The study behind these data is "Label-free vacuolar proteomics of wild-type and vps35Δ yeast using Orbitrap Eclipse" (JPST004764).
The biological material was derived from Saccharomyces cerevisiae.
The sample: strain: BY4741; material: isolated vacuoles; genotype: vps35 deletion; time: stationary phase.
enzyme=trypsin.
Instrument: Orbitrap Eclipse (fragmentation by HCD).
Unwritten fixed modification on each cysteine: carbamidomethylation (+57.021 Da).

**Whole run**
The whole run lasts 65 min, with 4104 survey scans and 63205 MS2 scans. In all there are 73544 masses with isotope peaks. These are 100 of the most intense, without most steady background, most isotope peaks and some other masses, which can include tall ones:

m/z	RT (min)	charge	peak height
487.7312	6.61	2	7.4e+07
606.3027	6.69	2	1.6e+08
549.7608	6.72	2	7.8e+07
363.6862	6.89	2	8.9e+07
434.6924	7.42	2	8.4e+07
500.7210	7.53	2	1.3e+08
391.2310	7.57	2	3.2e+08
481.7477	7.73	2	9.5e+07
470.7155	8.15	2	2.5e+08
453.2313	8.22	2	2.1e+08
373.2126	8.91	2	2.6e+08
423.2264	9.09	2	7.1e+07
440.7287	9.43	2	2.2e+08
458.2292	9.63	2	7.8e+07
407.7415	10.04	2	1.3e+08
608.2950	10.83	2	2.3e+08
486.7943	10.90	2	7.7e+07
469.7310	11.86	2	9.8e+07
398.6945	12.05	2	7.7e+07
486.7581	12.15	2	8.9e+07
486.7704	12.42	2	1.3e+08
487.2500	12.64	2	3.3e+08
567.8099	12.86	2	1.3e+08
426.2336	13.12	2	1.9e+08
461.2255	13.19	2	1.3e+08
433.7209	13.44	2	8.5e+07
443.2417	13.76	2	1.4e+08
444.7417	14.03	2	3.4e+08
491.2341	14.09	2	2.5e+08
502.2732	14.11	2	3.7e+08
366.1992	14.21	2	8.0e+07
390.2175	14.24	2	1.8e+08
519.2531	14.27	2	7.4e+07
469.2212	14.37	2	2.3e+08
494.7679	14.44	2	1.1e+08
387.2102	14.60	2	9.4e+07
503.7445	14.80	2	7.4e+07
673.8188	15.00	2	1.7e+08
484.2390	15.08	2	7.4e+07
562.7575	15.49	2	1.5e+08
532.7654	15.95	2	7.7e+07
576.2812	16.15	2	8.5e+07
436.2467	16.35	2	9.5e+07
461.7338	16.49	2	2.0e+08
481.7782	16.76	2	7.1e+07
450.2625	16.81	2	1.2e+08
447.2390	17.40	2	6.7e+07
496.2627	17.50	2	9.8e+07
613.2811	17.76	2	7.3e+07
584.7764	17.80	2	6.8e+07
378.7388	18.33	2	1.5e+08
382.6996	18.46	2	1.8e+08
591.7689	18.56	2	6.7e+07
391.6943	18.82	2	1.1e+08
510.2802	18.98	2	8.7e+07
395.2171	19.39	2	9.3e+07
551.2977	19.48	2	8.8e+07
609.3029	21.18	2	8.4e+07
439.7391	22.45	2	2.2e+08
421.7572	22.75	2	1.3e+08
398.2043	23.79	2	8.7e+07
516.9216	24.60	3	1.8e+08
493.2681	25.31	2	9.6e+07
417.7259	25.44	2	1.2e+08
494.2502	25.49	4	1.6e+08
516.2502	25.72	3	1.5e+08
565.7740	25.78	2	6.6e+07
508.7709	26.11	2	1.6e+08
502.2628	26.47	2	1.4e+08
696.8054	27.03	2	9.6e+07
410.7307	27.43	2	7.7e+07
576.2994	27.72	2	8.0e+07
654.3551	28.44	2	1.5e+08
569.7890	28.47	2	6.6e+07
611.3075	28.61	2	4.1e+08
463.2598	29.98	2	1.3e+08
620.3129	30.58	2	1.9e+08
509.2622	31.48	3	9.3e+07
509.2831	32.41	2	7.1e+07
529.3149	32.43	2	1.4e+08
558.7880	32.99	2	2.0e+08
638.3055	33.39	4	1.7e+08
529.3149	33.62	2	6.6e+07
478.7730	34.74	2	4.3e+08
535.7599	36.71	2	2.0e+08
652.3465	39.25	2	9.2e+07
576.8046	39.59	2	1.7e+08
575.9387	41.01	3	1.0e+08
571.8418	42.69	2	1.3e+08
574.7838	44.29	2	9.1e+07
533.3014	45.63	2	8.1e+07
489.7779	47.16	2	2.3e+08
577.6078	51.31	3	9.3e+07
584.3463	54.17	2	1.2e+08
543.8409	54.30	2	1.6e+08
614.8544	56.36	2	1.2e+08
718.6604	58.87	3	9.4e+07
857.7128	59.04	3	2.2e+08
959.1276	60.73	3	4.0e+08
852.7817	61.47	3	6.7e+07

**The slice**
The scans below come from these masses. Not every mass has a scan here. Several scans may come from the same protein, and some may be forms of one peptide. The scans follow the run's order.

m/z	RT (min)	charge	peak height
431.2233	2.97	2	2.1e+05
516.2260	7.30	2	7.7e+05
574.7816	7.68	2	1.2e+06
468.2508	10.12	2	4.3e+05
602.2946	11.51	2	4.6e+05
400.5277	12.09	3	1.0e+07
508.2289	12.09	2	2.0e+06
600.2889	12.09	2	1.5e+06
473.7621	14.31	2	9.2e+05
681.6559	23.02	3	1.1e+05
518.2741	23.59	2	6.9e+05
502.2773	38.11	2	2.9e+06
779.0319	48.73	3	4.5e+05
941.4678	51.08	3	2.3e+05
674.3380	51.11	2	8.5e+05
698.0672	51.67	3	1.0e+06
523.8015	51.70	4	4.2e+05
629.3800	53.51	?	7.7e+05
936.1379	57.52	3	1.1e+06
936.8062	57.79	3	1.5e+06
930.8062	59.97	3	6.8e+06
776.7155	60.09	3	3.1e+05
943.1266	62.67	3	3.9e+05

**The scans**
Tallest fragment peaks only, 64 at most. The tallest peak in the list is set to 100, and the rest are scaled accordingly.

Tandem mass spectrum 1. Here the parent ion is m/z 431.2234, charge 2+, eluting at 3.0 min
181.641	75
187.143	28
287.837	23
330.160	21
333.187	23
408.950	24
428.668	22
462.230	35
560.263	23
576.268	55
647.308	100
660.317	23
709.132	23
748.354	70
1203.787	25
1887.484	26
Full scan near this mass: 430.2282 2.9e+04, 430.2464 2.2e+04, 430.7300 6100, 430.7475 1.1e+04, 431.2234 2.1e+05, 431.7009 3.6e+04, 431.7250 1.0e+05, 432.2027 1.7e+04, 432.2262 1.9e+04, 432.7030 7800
Annotation: y(3) at 333.187, y(4) at 462.230, y(5) at 576.268, y(6) at 647.308, y(7) at 748.354, a(2) at 187.143
Call: LTANETGR (99%)

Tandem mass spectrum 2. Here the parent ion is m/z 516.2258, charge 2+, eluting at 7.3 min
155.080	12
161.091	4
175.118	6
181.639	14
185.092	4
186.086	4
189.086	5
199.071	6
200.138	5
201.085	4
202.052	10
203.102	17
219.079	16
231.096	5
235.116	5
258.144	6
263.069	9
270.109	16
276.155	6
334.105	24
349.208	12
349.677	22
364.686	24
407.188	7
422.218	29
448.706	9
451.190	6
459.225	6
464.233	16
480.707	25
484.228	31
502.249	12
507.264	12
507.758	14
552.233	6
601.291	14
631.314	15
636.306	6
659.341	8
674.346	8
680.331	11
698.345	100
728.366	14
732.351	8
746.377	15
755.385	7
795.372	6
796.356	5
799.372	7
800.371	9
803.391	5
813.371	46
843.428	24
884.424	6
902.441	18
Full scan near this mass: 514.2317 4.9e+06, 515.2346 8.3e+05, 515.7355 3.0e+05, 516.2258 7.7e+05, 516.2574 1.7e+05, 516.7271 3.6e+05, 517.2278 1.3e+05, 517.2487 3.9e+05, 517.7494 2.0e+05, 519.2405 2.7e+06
Annotation: y(3) at 349.208, y(4) at 464.233, y(5) at 601.291, y(6) at 698.345, y(6)++ at 349.677, y(7) at 813.371, y(7)++ at 407.188, y(8)++ at 480.707, b(2) at 219.079, b(3) at 334.105, y(6)-H2O at 680.331, y(8)-CH4SO++ at 448.706, b(2)-CH4SO at 155.080, b(3)-CH4SO at 270.109, p-CH4SO++ at 484.228, int TT-H2O at 185.092, int TT at 203.102, int PH at 235.116, int M(ox)D at 263.069, int PHDT at 451.190
Call: AM(ox)DPHDTTK (99%)

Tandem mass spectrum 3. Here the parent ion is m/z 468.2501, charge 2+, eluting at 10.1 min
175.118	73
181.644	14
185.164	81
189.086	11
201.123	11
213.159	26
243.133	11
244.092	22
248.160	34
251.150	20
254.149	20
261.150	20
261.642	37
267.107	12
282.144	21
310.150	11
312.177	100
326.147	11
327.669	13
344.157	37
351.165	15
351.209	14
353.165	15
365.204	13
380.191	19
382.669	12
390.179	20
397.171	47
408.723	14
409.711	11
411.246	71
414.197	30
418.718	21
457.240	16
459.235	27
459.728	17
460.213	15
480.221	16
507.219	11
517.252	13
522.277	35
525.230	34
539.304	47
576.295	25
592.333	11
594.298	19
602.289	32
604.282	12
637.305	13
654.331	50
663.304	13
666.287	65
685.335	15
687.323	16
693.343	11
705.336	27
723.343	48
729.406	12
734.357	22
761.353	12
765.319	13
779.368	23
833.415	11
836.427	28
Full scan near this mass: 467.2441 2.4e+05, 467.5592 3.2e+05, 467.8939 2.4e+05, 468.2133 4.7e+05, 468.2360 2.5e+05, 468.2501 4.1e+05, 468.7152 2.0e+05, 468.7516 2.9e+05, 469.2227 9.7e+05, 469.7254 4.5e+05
Annotation: y(1) at 175.118, y(4) at 594.298, y(5) at 723.343, y(6) at 836.427, y(6)++ at 418.718, b(2) at 213.159, y(5)-H2O at 705.336, y(5)-H2O++ at 353.165, y(6)-H2O++ at 409.711, a(2) at 185.164
Call: VLEYQQR (55%)

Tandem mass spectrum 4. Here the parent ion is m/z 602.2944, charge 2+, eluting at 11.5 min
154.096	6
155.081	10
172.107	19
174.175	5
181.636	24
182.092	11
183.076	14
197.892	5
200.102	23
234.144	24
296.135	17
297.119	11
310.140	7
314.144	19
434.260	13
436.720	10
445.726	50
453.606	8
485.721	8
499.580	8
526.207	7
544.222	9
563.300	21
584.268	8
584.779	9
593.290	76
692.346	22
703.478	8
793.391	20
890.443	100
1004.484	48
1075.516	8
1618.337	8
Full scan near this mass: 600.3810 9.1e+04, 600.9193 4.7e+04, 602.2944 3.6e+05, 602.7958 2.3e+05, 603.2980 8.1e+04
Annotation: y(2) at 234.144, y(4) at 434.260, y(5) at 563.300, y(6) at 692.346, y(7) at 793.391, y(8) at 890.443, y(8)++ at 445.726, y(9) at 1004.484, y(10) at 1075.516, b(2) at 200.102, b(3) at 314.144, y(8)-H2O++ at 436.720, b(2)-H2O at 182.092, b(2)-NH3 at 183.076, b(3)-H2O at 296.135, b(3)-NH3 at 297.119, a(2) at 172.107, p-H2O++ at 593.290, int PTEES at 544.222
Call: QANPTEESISK (99%)

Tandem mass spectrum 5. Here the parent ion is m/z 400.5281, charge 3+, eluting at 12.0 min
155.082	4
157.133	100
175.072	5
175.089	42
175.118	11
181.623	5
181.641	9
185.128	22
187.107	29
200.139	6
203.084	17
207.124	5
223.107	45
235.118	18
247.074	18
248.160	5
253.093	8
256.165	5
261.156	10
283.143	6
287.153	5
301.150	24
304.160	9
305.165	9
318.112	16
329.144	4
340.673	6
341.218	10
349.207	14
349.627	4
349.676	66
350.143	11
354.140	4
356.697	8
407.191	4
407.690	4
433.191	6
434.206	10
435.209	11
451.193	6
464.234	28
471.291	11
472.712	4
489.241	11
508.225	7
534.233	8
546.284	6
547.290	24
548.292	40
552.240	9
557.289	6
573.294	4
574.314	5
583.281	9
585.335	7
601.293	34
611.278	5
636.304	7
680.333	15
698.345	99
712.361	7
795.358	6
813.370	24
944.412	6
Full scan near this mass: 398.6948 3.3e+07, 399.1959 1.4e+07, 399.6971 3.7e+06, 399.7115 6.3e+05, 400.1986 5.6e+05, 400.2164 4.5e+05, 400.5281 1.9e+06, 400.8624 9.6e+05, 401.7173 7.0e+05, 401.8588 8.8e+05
Relative to scan 2, this peptide measures about 168.13 Da heavier. The peaks in common include scan 2's y(3), y(4), y(5), y(6), y(6)++, y(7) and y(7)++.
Annotation: y(2) at 248.160, y(3) at 349.207, y(4) at 464.234, y(5) at 601.293, y(5)++ at 301.150, y(6) at 698.345, y(6)++ at 349.676, y(7) at 813.370, y(7)++ at 407.191, y(8) at 944.412, y(8)++ at 472.712, y(9)++ at 508.225, b(2) at 185.128, b(3) at 256.165, y(5)-H2O at 583.281, y(6)-H2O at 680.333, y(6)-H2O++ at 340.673, y(7)-H2O at 795.358, a(2) at 157.133, int AM-CO at 175.089, int AM at 203.084, int PH-CO at 207.124, int PH at 235.118, int MD at 247.074, int HD at 253.093, int AMD at 318.112, int DPH at 350.143, int HDT at 354.140, int PHDT at 451.193, int PHDTT at 552.240
Call: AIAMDPHDTTK (99%)

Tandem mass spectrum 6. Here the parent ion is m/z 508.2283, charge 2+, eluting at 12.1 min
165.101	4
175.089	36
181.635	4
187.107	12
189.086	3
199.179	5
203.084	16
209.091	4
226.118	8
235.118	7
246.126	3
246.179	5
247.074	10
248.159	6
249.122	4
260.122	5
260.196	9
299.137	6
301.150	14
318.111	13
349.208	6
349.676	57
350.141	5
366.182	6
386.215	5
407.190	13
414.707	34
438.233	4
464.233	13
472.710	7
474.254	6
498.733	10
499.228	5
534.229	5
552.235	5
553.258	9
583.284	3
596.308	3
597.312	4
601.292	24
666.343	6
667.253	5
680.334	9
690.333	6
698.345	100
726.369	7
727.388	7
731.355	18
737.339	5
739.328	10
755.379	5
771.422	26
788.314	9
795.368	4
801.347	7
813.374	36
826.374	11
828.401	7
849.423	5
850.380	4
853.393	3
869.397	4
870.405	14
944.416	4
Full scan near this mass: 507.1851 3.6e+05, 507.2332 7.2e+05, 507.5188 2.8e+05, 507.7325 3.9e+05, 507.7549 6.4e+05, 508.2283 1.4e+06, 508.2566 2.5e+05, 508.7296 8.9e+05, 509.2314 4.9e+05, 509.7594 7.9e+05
Against scan 2, this peptide measures about 16.00 Da lighter. Shared peaks include scan 2's y(3), y(4), y(5), y(6), y(6)++, y(7) and y(7)++. Shifted by that mass, divided by the ion's charge: scan 2's b(2) to 203.084, b(3) to 318.111, y(8)++ to 472.710.
Annotation: y(2) at 248.159, y(3) at 349.208, y(4) at 464.233, y(5) at 601.292, y(5)++ at 301.150, y(6) at 698.345, y(6)++ at 349.676, y(7) at 813.374, y(7)++ at 407.190, y(8) at 944.416, y(8)++ at 472.710, b(2) at 203.084, b(3) at 318.111, b(6) at 667.253, y(5)-H2O at 583.284, y(6)-H2O at 680.334, y(7)-H2O at 795.368, a(2) at 175.089, p-H2O++ at 499.228, int PH at 235.118, int MD at 247.074
Call: AMDPHDTTK (99%)

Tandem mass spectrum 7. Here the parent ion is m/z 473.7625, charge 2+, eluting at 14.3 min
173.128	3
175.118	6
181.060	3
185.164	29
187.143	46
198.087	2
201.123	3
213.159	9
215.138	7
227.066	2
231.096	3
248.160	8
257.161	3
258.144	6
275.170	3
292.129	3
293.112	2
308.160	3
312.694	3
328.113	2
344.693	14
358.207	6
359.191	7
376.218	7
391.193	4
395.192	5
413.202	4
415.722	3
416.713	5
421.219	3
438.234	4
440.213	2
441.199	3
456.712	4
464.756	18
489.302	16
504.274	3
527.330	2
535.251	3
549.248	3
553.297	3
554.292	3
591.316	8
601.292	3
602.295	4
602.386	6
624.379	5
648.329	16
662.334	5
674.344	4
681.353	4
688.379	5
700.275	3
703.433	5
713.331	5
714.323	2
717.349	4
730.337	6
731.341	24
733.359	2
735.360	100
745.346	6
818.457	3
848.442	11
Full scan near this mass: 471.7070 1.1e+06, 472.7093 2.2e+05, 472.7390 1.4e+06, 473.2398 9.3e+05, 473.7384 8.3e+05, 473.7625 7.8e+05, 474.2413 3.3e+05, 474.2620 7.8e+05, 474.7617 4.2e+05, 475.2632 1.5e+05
Annotation: y(2) at 248.160, y(3) at 376.218, y(4) at 489.302, y(5) at 602.386, y(6) at 703.433, y(7) at 818.457, y(3)-H2O at 358.207, y(3)-NH3 at 359.191, b(2)-NH3 at 227.066, b(3)-NH3 at 328.113, b(4)-H2O at 440.213, b(4)-NH3 at 441.199, b(5)-H2O at 553.297, b(6)-H2O at 681.353, p-H2O++ at 464.756
Call: QDTLIQTK (99%)

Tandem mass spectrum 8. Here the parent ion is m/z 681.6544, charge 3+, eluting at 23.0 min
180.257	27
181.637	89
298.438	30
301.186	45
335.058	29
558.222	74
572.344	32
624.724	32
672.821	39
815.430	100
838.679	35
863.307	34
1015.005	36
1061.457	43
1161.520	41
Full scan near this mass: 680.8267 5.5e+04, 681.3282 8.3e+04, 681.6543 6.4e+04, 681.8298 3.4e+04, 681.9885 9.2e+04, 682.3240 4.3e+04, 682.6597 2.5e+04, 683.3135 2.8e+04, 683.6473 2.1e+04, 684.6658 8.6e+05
Annotation: y(5) at 572.344, y(7) at 815.430, y(12)++ at 672.821, b(9)++ at 558.222
Call: EFRHEDDEGIDQGQIVR (90%)

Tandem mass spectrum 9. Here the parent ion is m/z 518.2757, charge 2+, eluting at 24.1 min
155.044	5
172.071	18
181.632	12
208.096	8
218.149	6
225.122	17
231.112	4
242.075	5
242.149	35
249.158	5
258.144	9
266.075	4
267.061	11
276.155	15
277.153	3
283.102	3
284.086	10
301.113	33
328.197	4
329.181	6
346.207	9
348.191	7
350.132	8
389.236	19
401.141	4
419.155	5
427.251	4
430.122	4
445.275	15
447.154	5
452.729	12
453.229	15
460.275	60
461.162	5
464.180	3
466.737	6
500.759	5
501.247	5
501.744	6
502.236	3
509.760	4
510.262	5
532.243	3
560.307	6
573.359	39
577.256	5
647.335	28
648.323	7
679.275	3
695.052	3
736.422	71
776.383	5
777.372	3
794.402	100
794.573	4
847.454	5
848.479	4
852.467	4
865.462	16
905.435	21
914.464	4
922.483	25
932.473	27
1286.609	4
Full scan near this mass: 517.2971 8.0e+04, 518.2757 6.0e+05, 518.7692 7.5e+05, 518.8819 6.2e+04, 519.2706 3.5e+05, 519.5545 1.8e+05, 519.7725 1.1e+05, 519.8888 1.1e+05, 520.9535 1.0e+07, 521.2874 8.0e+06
Annotation: y(2) at 218.149, y(3) at 346.207, y(4) at 445.275, y(5) at 560.307, y(6) at 647.335, y(7) at 794.402, b(2) at 242.149, y(3)-H2O at 328.197, y(3)-NH3 at 329.181, y(7)-NH3 at 777.372, y(8)-NH3 at 905.435, y(8)-H2O++ at 452.729, b(2)-NH3 at 225.122, p-NH3++ at 509.760, int FSD at 350.132
Call: LQFSDVQAK (99%)

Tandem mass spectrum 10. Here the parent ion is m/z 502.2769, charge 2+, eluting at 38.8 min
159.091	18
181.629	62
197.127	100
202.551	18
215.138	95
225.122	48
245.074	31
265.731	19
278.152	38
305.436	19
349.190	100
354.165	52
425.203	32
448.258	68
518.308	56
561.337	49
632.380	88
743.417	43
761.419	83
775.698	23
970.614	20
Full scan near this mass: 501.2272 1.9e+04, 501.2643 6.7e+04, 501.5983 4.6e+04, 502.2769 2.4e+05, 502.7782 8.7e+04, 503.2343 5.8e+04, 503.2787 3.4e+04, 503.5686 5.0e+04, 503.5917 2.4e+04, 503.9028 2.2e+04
Annotation: y(2) at 278.152, y(3) at 349.190, y(4) at 448.258, y(5) at 561.337, y(6) at 632.380, y(7) at 761.419, y(7)-H2O at 743.417, b(2)-H2O at 225.122, b(3)-H2O at 354.165, b(4)-H2O at 425.203, a(2) at 215.138
Call: ELEALVAMK (99%)

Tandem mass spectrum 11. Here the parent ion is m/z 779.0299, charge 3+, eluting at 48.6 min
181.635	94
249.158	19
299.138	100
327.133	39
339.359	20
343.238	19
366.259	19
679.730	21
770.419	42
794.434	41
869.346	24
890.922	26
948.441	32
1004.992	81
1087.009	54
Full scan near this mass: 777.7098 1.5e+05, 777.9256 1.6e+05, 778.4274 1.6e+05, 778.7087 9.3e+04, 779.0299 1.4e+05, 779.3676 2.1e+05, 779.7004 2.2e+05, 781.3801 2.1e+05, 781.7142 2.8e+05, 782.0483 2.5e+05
Annotation: y(8) at 794.434, y(16)++ at 890.922, y(17)++ at 948.441, y(18)++ at 1004.992, b(2) at 327.133, y(3)-H2O at 343.238, a(2) at 299.138
Call: YYLDSPDREDWTGGVGYITK (60%)

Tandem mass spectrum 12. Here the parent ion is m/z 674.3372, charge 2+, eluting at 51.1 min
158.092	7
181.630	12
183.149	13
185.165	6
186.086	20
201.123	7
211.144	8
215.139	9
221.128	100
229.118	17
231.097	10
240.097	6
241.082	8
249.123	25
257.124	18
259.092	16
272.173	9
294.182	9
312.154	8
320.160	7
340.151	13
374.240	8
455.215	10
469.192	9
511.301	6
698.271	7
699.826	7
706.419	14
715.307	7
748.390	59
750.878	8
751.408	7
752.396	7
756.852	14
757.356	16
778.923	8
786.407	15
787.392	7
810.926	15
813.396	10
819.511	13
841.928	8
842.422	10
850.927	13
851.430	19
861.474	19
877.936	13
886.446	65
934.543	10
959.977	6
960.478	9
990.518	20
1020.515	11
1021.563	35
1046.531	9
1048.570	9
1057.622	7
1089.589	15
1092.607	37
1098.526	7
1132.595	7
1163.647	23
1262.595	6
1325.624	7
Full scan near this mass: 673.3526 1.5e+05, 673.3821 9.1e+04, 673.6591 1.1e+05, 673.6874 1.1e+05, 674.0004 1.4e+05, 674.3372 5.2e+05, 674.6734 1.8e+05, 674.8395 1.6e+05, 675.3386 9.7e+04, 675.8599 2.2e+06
Annotation: y(2) at 294.182, y(6) at 748.390, y(7) at 861.474, y(8) at 990.518, y(9) at 1089.589, b(2) at 259.092, b(2)-H2O at 241.082, b(3)-H2O at 340.151, b(4)-H2O at 469.192, a(2) at 231.097
Call: EEVELPLEDFK (99%)

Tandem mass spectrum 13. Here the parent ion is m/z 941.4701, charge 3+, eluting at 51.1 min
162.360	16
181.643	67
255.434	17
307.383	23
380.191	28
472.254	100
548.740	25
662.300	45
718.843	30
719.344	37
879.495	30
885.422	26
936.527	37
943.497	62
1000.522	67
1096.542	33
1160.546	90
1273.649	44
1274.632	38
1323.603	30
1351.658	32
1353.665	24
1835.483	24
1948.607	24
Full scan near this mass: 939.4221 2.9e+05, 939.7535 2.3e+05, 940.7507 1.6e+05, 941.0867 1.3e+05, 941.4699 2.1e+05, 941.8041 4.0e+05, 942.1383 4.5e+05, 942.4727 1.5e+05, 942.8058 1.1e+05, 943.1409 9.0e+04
Annotation: y(9) at 943.497, y(9)++ at 472.254, y(10) at 1000.522, y(11) at 1160.546, y(12) at 1273.649, b(3) at 380.191, b(10)++ at 548.740, b(12) at 1323.603, b(12)++ at 662.300, b(13)++ at 718.843, y(10)-CH4SO at 936.527, b(13)++ M+1 at 719.344
Call: EHLPAATM(ox)DNVQILICGPPAM(ox)VASVR (90%)

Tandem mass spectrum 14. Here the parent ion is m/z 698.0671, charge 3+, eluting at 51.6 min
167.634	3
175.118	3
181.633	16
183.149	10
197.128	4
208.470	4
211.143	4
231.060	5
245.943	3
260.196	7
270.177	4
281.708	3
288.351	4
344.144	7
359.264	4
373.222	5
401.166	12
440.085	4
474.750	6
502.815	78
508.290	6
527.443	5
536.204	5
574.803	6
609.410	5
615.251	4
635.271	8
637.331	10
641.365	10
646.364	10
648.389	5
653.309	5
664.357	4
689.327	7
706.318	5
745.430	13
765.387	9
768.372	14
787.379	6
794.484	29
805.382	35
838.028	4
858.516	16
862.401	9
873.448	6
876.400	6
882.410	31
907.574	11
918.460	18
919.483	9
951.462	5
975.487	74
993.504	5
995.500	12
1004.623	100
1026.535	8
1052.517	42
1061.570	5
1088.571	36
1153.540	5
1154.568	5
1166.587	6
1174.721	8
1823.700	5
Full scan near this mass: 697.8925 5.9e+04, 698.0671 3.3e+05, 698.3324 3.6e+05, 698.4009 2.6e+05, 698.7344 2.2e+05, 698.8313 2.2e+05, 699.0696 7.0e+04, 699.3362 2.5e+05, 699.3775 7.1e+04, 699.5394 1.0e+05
Annotation: y(2) at 260.196, y(3) at 359.264, y(5) at 609.410, y(7) at 794.484, y(8) at 907.574, y(9) at 1004.623, y(9)++ at 502.815, y(11) at 1174.721, y(18)+++ at 641.365, b(7) at 706.318, b(8) at 805.382, b(9) at 918.460, b(10) at 975.487, b(11) at 1088.571, b(8)-H2O at 787.379, int LP-CO at 183.149, int LP at 211.143, int DD at 231.060, int ADDV at 401.166, int PIGQHI at 646.364
Call: GLPHADDVLGLPIGQHIVIK (99%)

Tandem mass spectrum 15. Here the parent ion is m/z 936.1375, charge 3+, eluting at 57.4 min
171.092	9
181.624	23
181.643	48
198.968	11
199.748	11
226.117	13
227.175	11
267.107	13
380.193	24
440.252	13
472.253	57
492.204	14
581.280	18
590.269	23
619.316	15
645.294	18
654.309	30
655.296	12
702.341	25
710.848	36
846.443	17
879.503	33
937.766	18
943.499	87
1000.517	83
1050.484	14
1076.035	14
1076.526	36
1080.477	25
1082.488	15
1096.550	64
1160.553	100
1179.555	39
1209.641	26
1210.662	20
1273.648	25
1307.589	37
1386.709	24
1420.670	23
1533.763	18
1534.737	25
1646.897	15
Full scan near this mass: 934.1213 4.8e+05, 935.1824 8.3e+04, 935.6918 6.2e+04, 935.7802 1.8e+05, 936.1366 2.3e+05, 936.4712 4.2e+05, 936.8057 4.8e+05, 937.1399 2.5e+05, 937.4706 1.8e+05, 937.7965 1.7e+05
Against scan 13, this peptide measures about 16.00 Da lighter. The peaks in common include scan 13's b(3), y(9), y(9)++, y(10), y(11) and y(12). Moved by the same mass, divided by the ion's charge: that scan's b(12) to 1307.589, b(12)++ to 654.309, b(13)++ to 710.848.
Annotation: y(8) at 846.443, y(9) at 943.499, y(9)++ at 472.253, y(10) at 1000.517, y(11) at 1160.553, y(12) at 1273.648, y(13) at 1386.709, b(2) at 267.107, b(3) at 380.193, b(6) at 619.316, b(10) at 1080.477, b(11) at 1179.555, b(11)++ at 590.269, b(12) at 1307.589, b(12)++ at 654.309, b(13) at 1420.670, b(13)++ at 710.848, b(14) at 1533.763, y(9)-CH4SO at 879.503, y(9)-CH4SO++ at 440.252, y(11)-CH4SO at 1096.550, y(12)-CH4SO at 1209.641, b(11)-H2O++ at 581.280, b(12)-H2O++ at 645.294, b(13)-NH3++ at 702.341, int IL at 227.175
Call: EHLPAATMDNVQILICGPPAM(ox)VASVR (90%)

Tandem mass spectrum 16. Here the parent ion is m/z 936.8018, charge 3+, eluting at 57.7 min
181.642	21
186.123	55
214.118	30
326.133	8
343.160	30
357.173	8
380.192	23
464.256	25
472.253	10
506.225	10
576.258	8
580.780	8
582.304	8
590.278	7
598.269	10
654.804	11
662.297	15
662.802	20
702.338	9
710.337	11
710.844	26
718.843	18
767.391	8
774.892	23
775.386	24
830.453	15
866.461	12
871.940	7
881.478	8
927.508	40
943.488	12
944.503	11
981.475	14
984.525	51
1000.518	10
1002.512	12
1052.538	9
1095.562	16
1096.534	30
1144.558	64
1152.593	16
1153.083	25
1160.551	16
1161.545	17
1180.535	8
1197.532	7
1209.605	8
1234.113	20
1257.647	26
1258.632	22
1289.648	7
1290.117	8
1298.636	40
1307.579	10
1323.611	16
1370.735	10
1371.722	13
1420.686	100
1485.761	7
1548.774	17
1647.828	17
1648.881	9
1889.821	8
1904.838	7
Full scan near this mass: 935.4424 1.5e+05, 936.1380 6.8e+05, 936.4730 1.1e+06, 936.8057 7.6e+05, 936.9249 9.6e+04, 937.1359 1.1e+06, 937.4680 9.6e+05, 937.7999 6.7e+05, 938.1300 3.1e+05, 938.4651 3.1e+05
Annotation: y(8) at 830.453, y(9) at 927.508, y(9)++ at 464.256, y(10) at 984.525, y(11) at 1144.558, y(12) at 1257.647, y(13) at 1370.735, b(3) at 380.192, b(11)++ at 598.269, b(12) at 1323.611, b(12)++ at 662.297, b(13)++ at 718.843, b(14)++ at 775.386, b(13)-NH3++ at 710.337, b(14)-CH4SO at 1485.761, b(12)++ M+1 at 662.802, b(13)-NH3++ M+1 at 710.844
Call: EHLPAATM(ox)DNVQILICGPPAMVASVR picked at isotope +2 (90%)

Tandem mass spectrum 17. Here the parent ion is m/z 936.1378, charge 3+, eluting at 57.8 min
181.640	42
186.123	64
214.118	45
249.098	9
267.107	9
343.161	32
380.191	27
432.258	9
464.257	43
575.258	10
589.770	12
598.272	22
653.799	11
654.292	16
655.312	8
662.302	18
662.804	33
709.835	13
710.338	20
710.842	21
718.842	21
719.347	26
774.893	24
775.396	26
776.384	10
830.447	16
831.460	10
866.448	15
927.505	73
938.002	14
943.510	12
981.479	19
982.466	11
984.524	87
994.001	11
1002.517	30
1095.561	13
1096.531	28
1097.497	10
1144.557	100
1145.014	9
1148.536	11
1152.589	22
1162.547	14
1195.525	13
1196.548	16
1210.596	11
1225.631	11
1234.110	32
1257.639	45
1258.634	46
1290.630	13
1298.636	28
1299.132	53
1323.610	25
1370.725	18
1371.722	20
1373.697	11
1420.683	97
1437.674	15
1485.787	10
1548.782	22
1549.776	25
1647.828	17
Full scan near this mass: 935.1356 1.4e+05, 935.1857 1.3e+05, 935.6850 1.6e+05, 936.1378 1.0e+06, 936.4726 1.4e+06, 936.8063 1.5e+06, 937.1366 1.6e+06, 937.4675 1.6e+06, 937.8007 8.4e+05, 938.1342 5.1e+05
Against scan 13, this peptide measures about 16.00 Da lighter. The peaks in common include that scan's b(3), b(12)++ and b(13)++. Shifted by that mass, divided by the ion's charge: scan 13's y(9) to 927.505, y(9)++ to 464.257, y(10) to 984.524, y(11) to 1144.557, y(12) to 1257.639.
Annotation: y(4) at 432.258, y(8) at 830.447, y(9) at 927.505, y(9)++ at 464.257, y(10) at 984.524, y(11) at 1144.557, y(12) at 1257.639, y(13) at 1370.725, b(2) at 267.107, b(3) at 380.191, b(11)++ at 598.272, b(12)++ at 662.302, b(13)++ at 718.842, b(14) at 1549.776, b(2)-H2O at 249.098, b(13)-H2O++ at 709.835, int NV-CO at 186.123, int NV at 214.118, b(13)-H2O++ M+1 at 710.338, b(13)-H2O++ M+2 at 710.842, b(13)++ M+1 at 719.347, y(12) M+1 at 1258.634, y(13) M+1 at 1371.722
Call: EHLPAATM(ox)DNVQILICGPPAMVASVR (90%)

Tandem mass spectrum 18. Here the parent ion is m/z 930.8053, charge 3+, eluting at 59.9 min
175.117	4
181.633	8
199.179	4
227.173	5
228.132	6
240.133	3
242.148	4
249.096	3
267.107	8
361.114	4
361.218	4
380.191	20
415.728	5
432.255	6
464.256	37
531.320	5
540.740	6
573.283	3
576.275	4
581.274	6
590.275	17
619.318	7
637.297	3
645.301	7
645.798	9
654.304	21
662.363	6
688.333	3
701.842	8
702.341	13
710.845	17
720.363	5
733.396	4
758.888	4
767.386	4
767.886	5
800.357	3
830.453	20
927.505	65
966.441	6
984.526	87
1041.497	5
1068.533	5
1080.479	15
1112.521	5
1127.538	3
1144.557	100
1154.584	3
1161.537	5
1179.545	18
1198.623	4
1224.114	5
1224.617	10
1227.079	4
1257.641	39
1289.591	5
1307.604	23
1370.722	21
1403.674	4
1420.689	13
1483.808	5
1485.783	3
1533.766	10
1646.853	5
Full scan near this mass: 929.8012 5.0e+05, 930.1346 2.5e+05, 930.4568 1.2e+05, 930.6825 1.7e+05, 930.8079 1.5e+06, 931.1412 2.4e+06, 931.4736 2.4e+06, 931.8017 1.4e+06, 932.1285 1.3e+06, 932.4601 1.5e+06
Against scan 15, the neutral mass is about 16.00 Da lighter. The peaks in common include that scan's b(10), b(11), b(11)++, b(12), b(12)++, b(13), b(13)++ and b(14). Shifted by that mass, divided by the ion's charge: that scan's y(8) to 830.453, y(9) to 927.505, y(9)++ to 464.256, y(10) to 984.526, y(11) to 1144.557.
Annotation: y(1) at 175.117, y(3) at 361.218, y(4) at 432.255, y(5) at 531.320, y(6) at 662.363, y(7) at 733.396, y(8) at 830.453, y(8)++ at 415.728, y(9) at 927.505, y(9)++ at 464.256, y(10) at 984.526, y(11) at 1144.557, y(12) at 1257.641, y(13) at 1370.722, y(14) at 1483.808, b(2) at 267.107, b(3) at 380.191, b(6) at 619.318, b(7) at 720.363, b(10) at 1080.479, b(10)++ at 540.740, b(11) at 1179.545, b(11)++ at 590.275, b(12) at 1307.604, b(12)++ at 654.304, b(13) at 1420.689, b(13)++ at 710.845, b(14) at 1533.766, b(14)++ at 767.386, b(15) at 1646.853, y(11)-NH3 at 1127.538, b(2)-H2O at 249.096, b(11)-H2O at 1161.537, b(11)-H2O++ at 581.274, b(12)-H2O at 1289.591, b(12)-H2O++ at 645.301, b(13)-H2O++ at 701.842, int IL-CO at 199.179, int IL at 227.173, int VQ at 228.132, int PAA at 240.133, int QI at 242.148, int MDN at 361.114, b(12)-H2O++ M+1 at 645.798, b(13)-H2O++ M+1 at 702.341, b(14)++ M+1 at 767.886
Call: EHLPAATMDNVQILICGPPAMVASVR (99%)

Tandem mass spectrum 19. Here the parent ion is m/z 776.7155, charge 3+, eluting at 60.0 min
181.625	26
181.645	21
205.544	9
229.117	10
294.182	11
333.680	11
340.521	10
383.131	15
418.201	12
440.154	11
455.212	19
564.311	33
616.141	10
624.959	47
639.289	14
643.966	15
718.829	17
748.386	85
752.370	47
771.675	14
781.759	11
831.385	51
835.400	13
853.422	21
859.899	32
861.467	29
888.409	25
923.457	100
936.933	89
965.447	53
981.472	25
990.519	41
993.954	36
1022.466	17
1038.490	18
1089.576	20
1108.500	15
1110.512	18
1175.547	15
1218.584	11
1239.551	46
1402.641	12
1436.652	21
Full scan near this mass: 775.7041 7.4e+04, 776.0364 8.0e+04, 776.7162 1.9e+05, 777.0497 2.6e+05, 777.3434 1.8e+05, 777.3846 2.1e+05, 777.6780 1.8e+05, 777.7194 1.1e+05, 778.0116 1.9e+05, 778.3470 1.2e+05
Against scan 12, this peptide measures about 980.46 Da heavier. Shared peaks include that scan's y(2), y(6), y(7), y(8) and y(9). Moved by the same mass: scan 12's b(2) to 1239.551 (b(10) here).
Annotation: y(2) at 294.182, y(6) at 748.386, y(7) at 861.467, y(8) at 990.519, y(9) at 1089.576, b(5) at 639.289, b(6) at 752.370, b(7) at 853.422, b(8) at 981.472, b(9) at 1110.512, b(10) at 1239.551, b(7)-H2O at 835.400, b(7)-H2O++ at 418.201, int PLED at 455.212
Call: DRGYFITQEEVELPLEDFK (99%)

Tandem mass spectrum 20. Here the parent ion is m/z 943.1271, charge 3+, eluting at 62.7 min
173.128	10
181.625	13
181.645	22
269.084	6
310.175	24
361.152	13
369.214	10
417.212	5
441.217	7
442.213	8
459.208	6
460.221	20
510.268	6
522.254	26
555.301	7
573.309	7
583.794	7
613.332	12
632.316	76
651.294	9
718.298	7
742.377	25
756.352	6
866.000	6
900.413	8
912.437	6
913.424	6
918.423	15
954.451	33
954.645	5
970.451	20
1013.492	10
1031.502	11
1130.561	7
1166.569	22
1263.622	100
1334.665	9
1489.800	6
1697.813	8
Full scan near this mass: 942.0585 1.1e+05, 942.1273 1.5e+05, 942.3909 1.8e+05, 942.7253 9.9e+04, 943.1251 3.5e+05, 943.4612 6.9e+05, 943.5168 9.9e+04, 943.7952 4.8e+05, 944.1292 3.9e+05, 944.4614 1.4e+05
Annotation: y(2) at 310.175, y(4) at 522.254, y(5) at 651.294, y(7) at 913.424, y(8) at 970.451, y(10) at 1166.569, y(10)++ at 583.794, y(11) at 1263.622, y(11)++ at 632.316, y(12) at 1334.665, y(15) at 1697.813, b(3) at 361.152, b(4) at 460.221, b(5) at 573.309, b(8) at 918.423, b(9) at 1031.502, b(10) at 1130.561, b(4)-H2O at 442.213, b(5)-H2O at 555.301, b(8)-H2O at 900.413, b(9)-H2O at 1013.492, a(2) at 173.128, int PVGY at 417.212, int IETD at 459.208, int PPVGYV at 613.332
Call: SICVIETDLVTDFAPPVGYVEPDYK (99%)

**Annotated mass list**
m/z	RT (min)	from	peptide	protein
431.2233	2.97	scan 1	LTANETGR	UFD1
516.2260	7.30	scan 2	AM(ox)DPHDTTK	CBR1
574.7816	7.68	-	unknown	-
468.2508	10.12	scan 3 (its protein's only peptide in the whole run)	VLEYQQR (uncertain)	ATG32, if the peptide is right (rests on one peptide)
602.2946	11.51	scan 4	QANPTEESISK	RPB5
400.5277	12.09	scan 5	AIAMDPHDTTK	CBR1
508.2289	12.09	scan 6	AMDPHDTTK	CBR1
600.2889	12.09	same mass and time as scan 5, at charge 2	AIAMDPHDTTK	CBR1
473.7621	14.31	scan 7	QDTLIQTK	GVP36
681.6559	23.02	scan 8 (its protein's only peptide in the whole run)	EFRHEDDEGIDQGQIVR	ENT1 (rests on one peptide)
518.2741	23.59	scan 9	LQFSDVQAK	GVP36
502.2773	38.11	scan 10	ELEALVAMK	CBR1
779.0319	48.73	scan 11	YYLDSPDREDWTGGVGYITK (uncertain)	CBR1, if the peptide is right
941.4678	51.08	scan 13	EHLPAATM(ox)DNVQILICGPPAM(ox)VASVR	CBR1
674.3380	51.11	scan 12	EEVELPLEDFK	RPB5
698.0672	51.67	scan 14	GLPHADDVLGLPIGQHIVIK	CBR1
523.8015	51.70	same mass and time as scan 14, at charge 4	GLPHADDVLGLPIGQHIVIK	CBR1
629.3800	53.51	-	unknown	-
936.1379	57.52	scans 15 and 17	EHLPAATM(ox)DNVQILICGPPAMVASVR	CBR1
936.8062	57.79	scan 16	EHLPAATM(ox)DNVQILICGPPAMVASVR picked at isotope +2	CBR1
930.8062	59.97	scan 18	EHLPAATMDNVQILICGPPAMVASVR	CBR1
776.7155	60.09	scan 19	DRGYFITQEEVELPLEDFK	RPB5
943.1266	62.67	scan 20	SICVIETDLVTDFAPPVGYVEPDYK	UFD1

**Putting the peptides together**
- Scans 1 and 20: 2 peptides of Ubiquitin fusion degradation protein 1 (UFD1, P53044). These scans cover residues 71-78 and 184-208 of its 361 residues.
- Scans 2, 5, 6, 10, 13, 14, 15, 16, 17 and 18: 5 peptides of NADH-cytochrome b5 reductase 1 (CBR1, P38626). These scans cover residues 61-80, 167-177, 195-203 and 235-260 of its 284 residues. Scan 11 may belong here too.
- Scans 4, 12 and 19: 3 peptides of DNA-directed RNA polymerases I, II, and III subunit RPABC1 (RPB5, P20434). These scans cover residues 25-43 and 61-71 of its 215 residues.
- Scans 7 and 9: 2 peptides of Protein GVP36 (GVP36, P40531). These scans cover residues 165-173 and 181-188 of its 326 residues.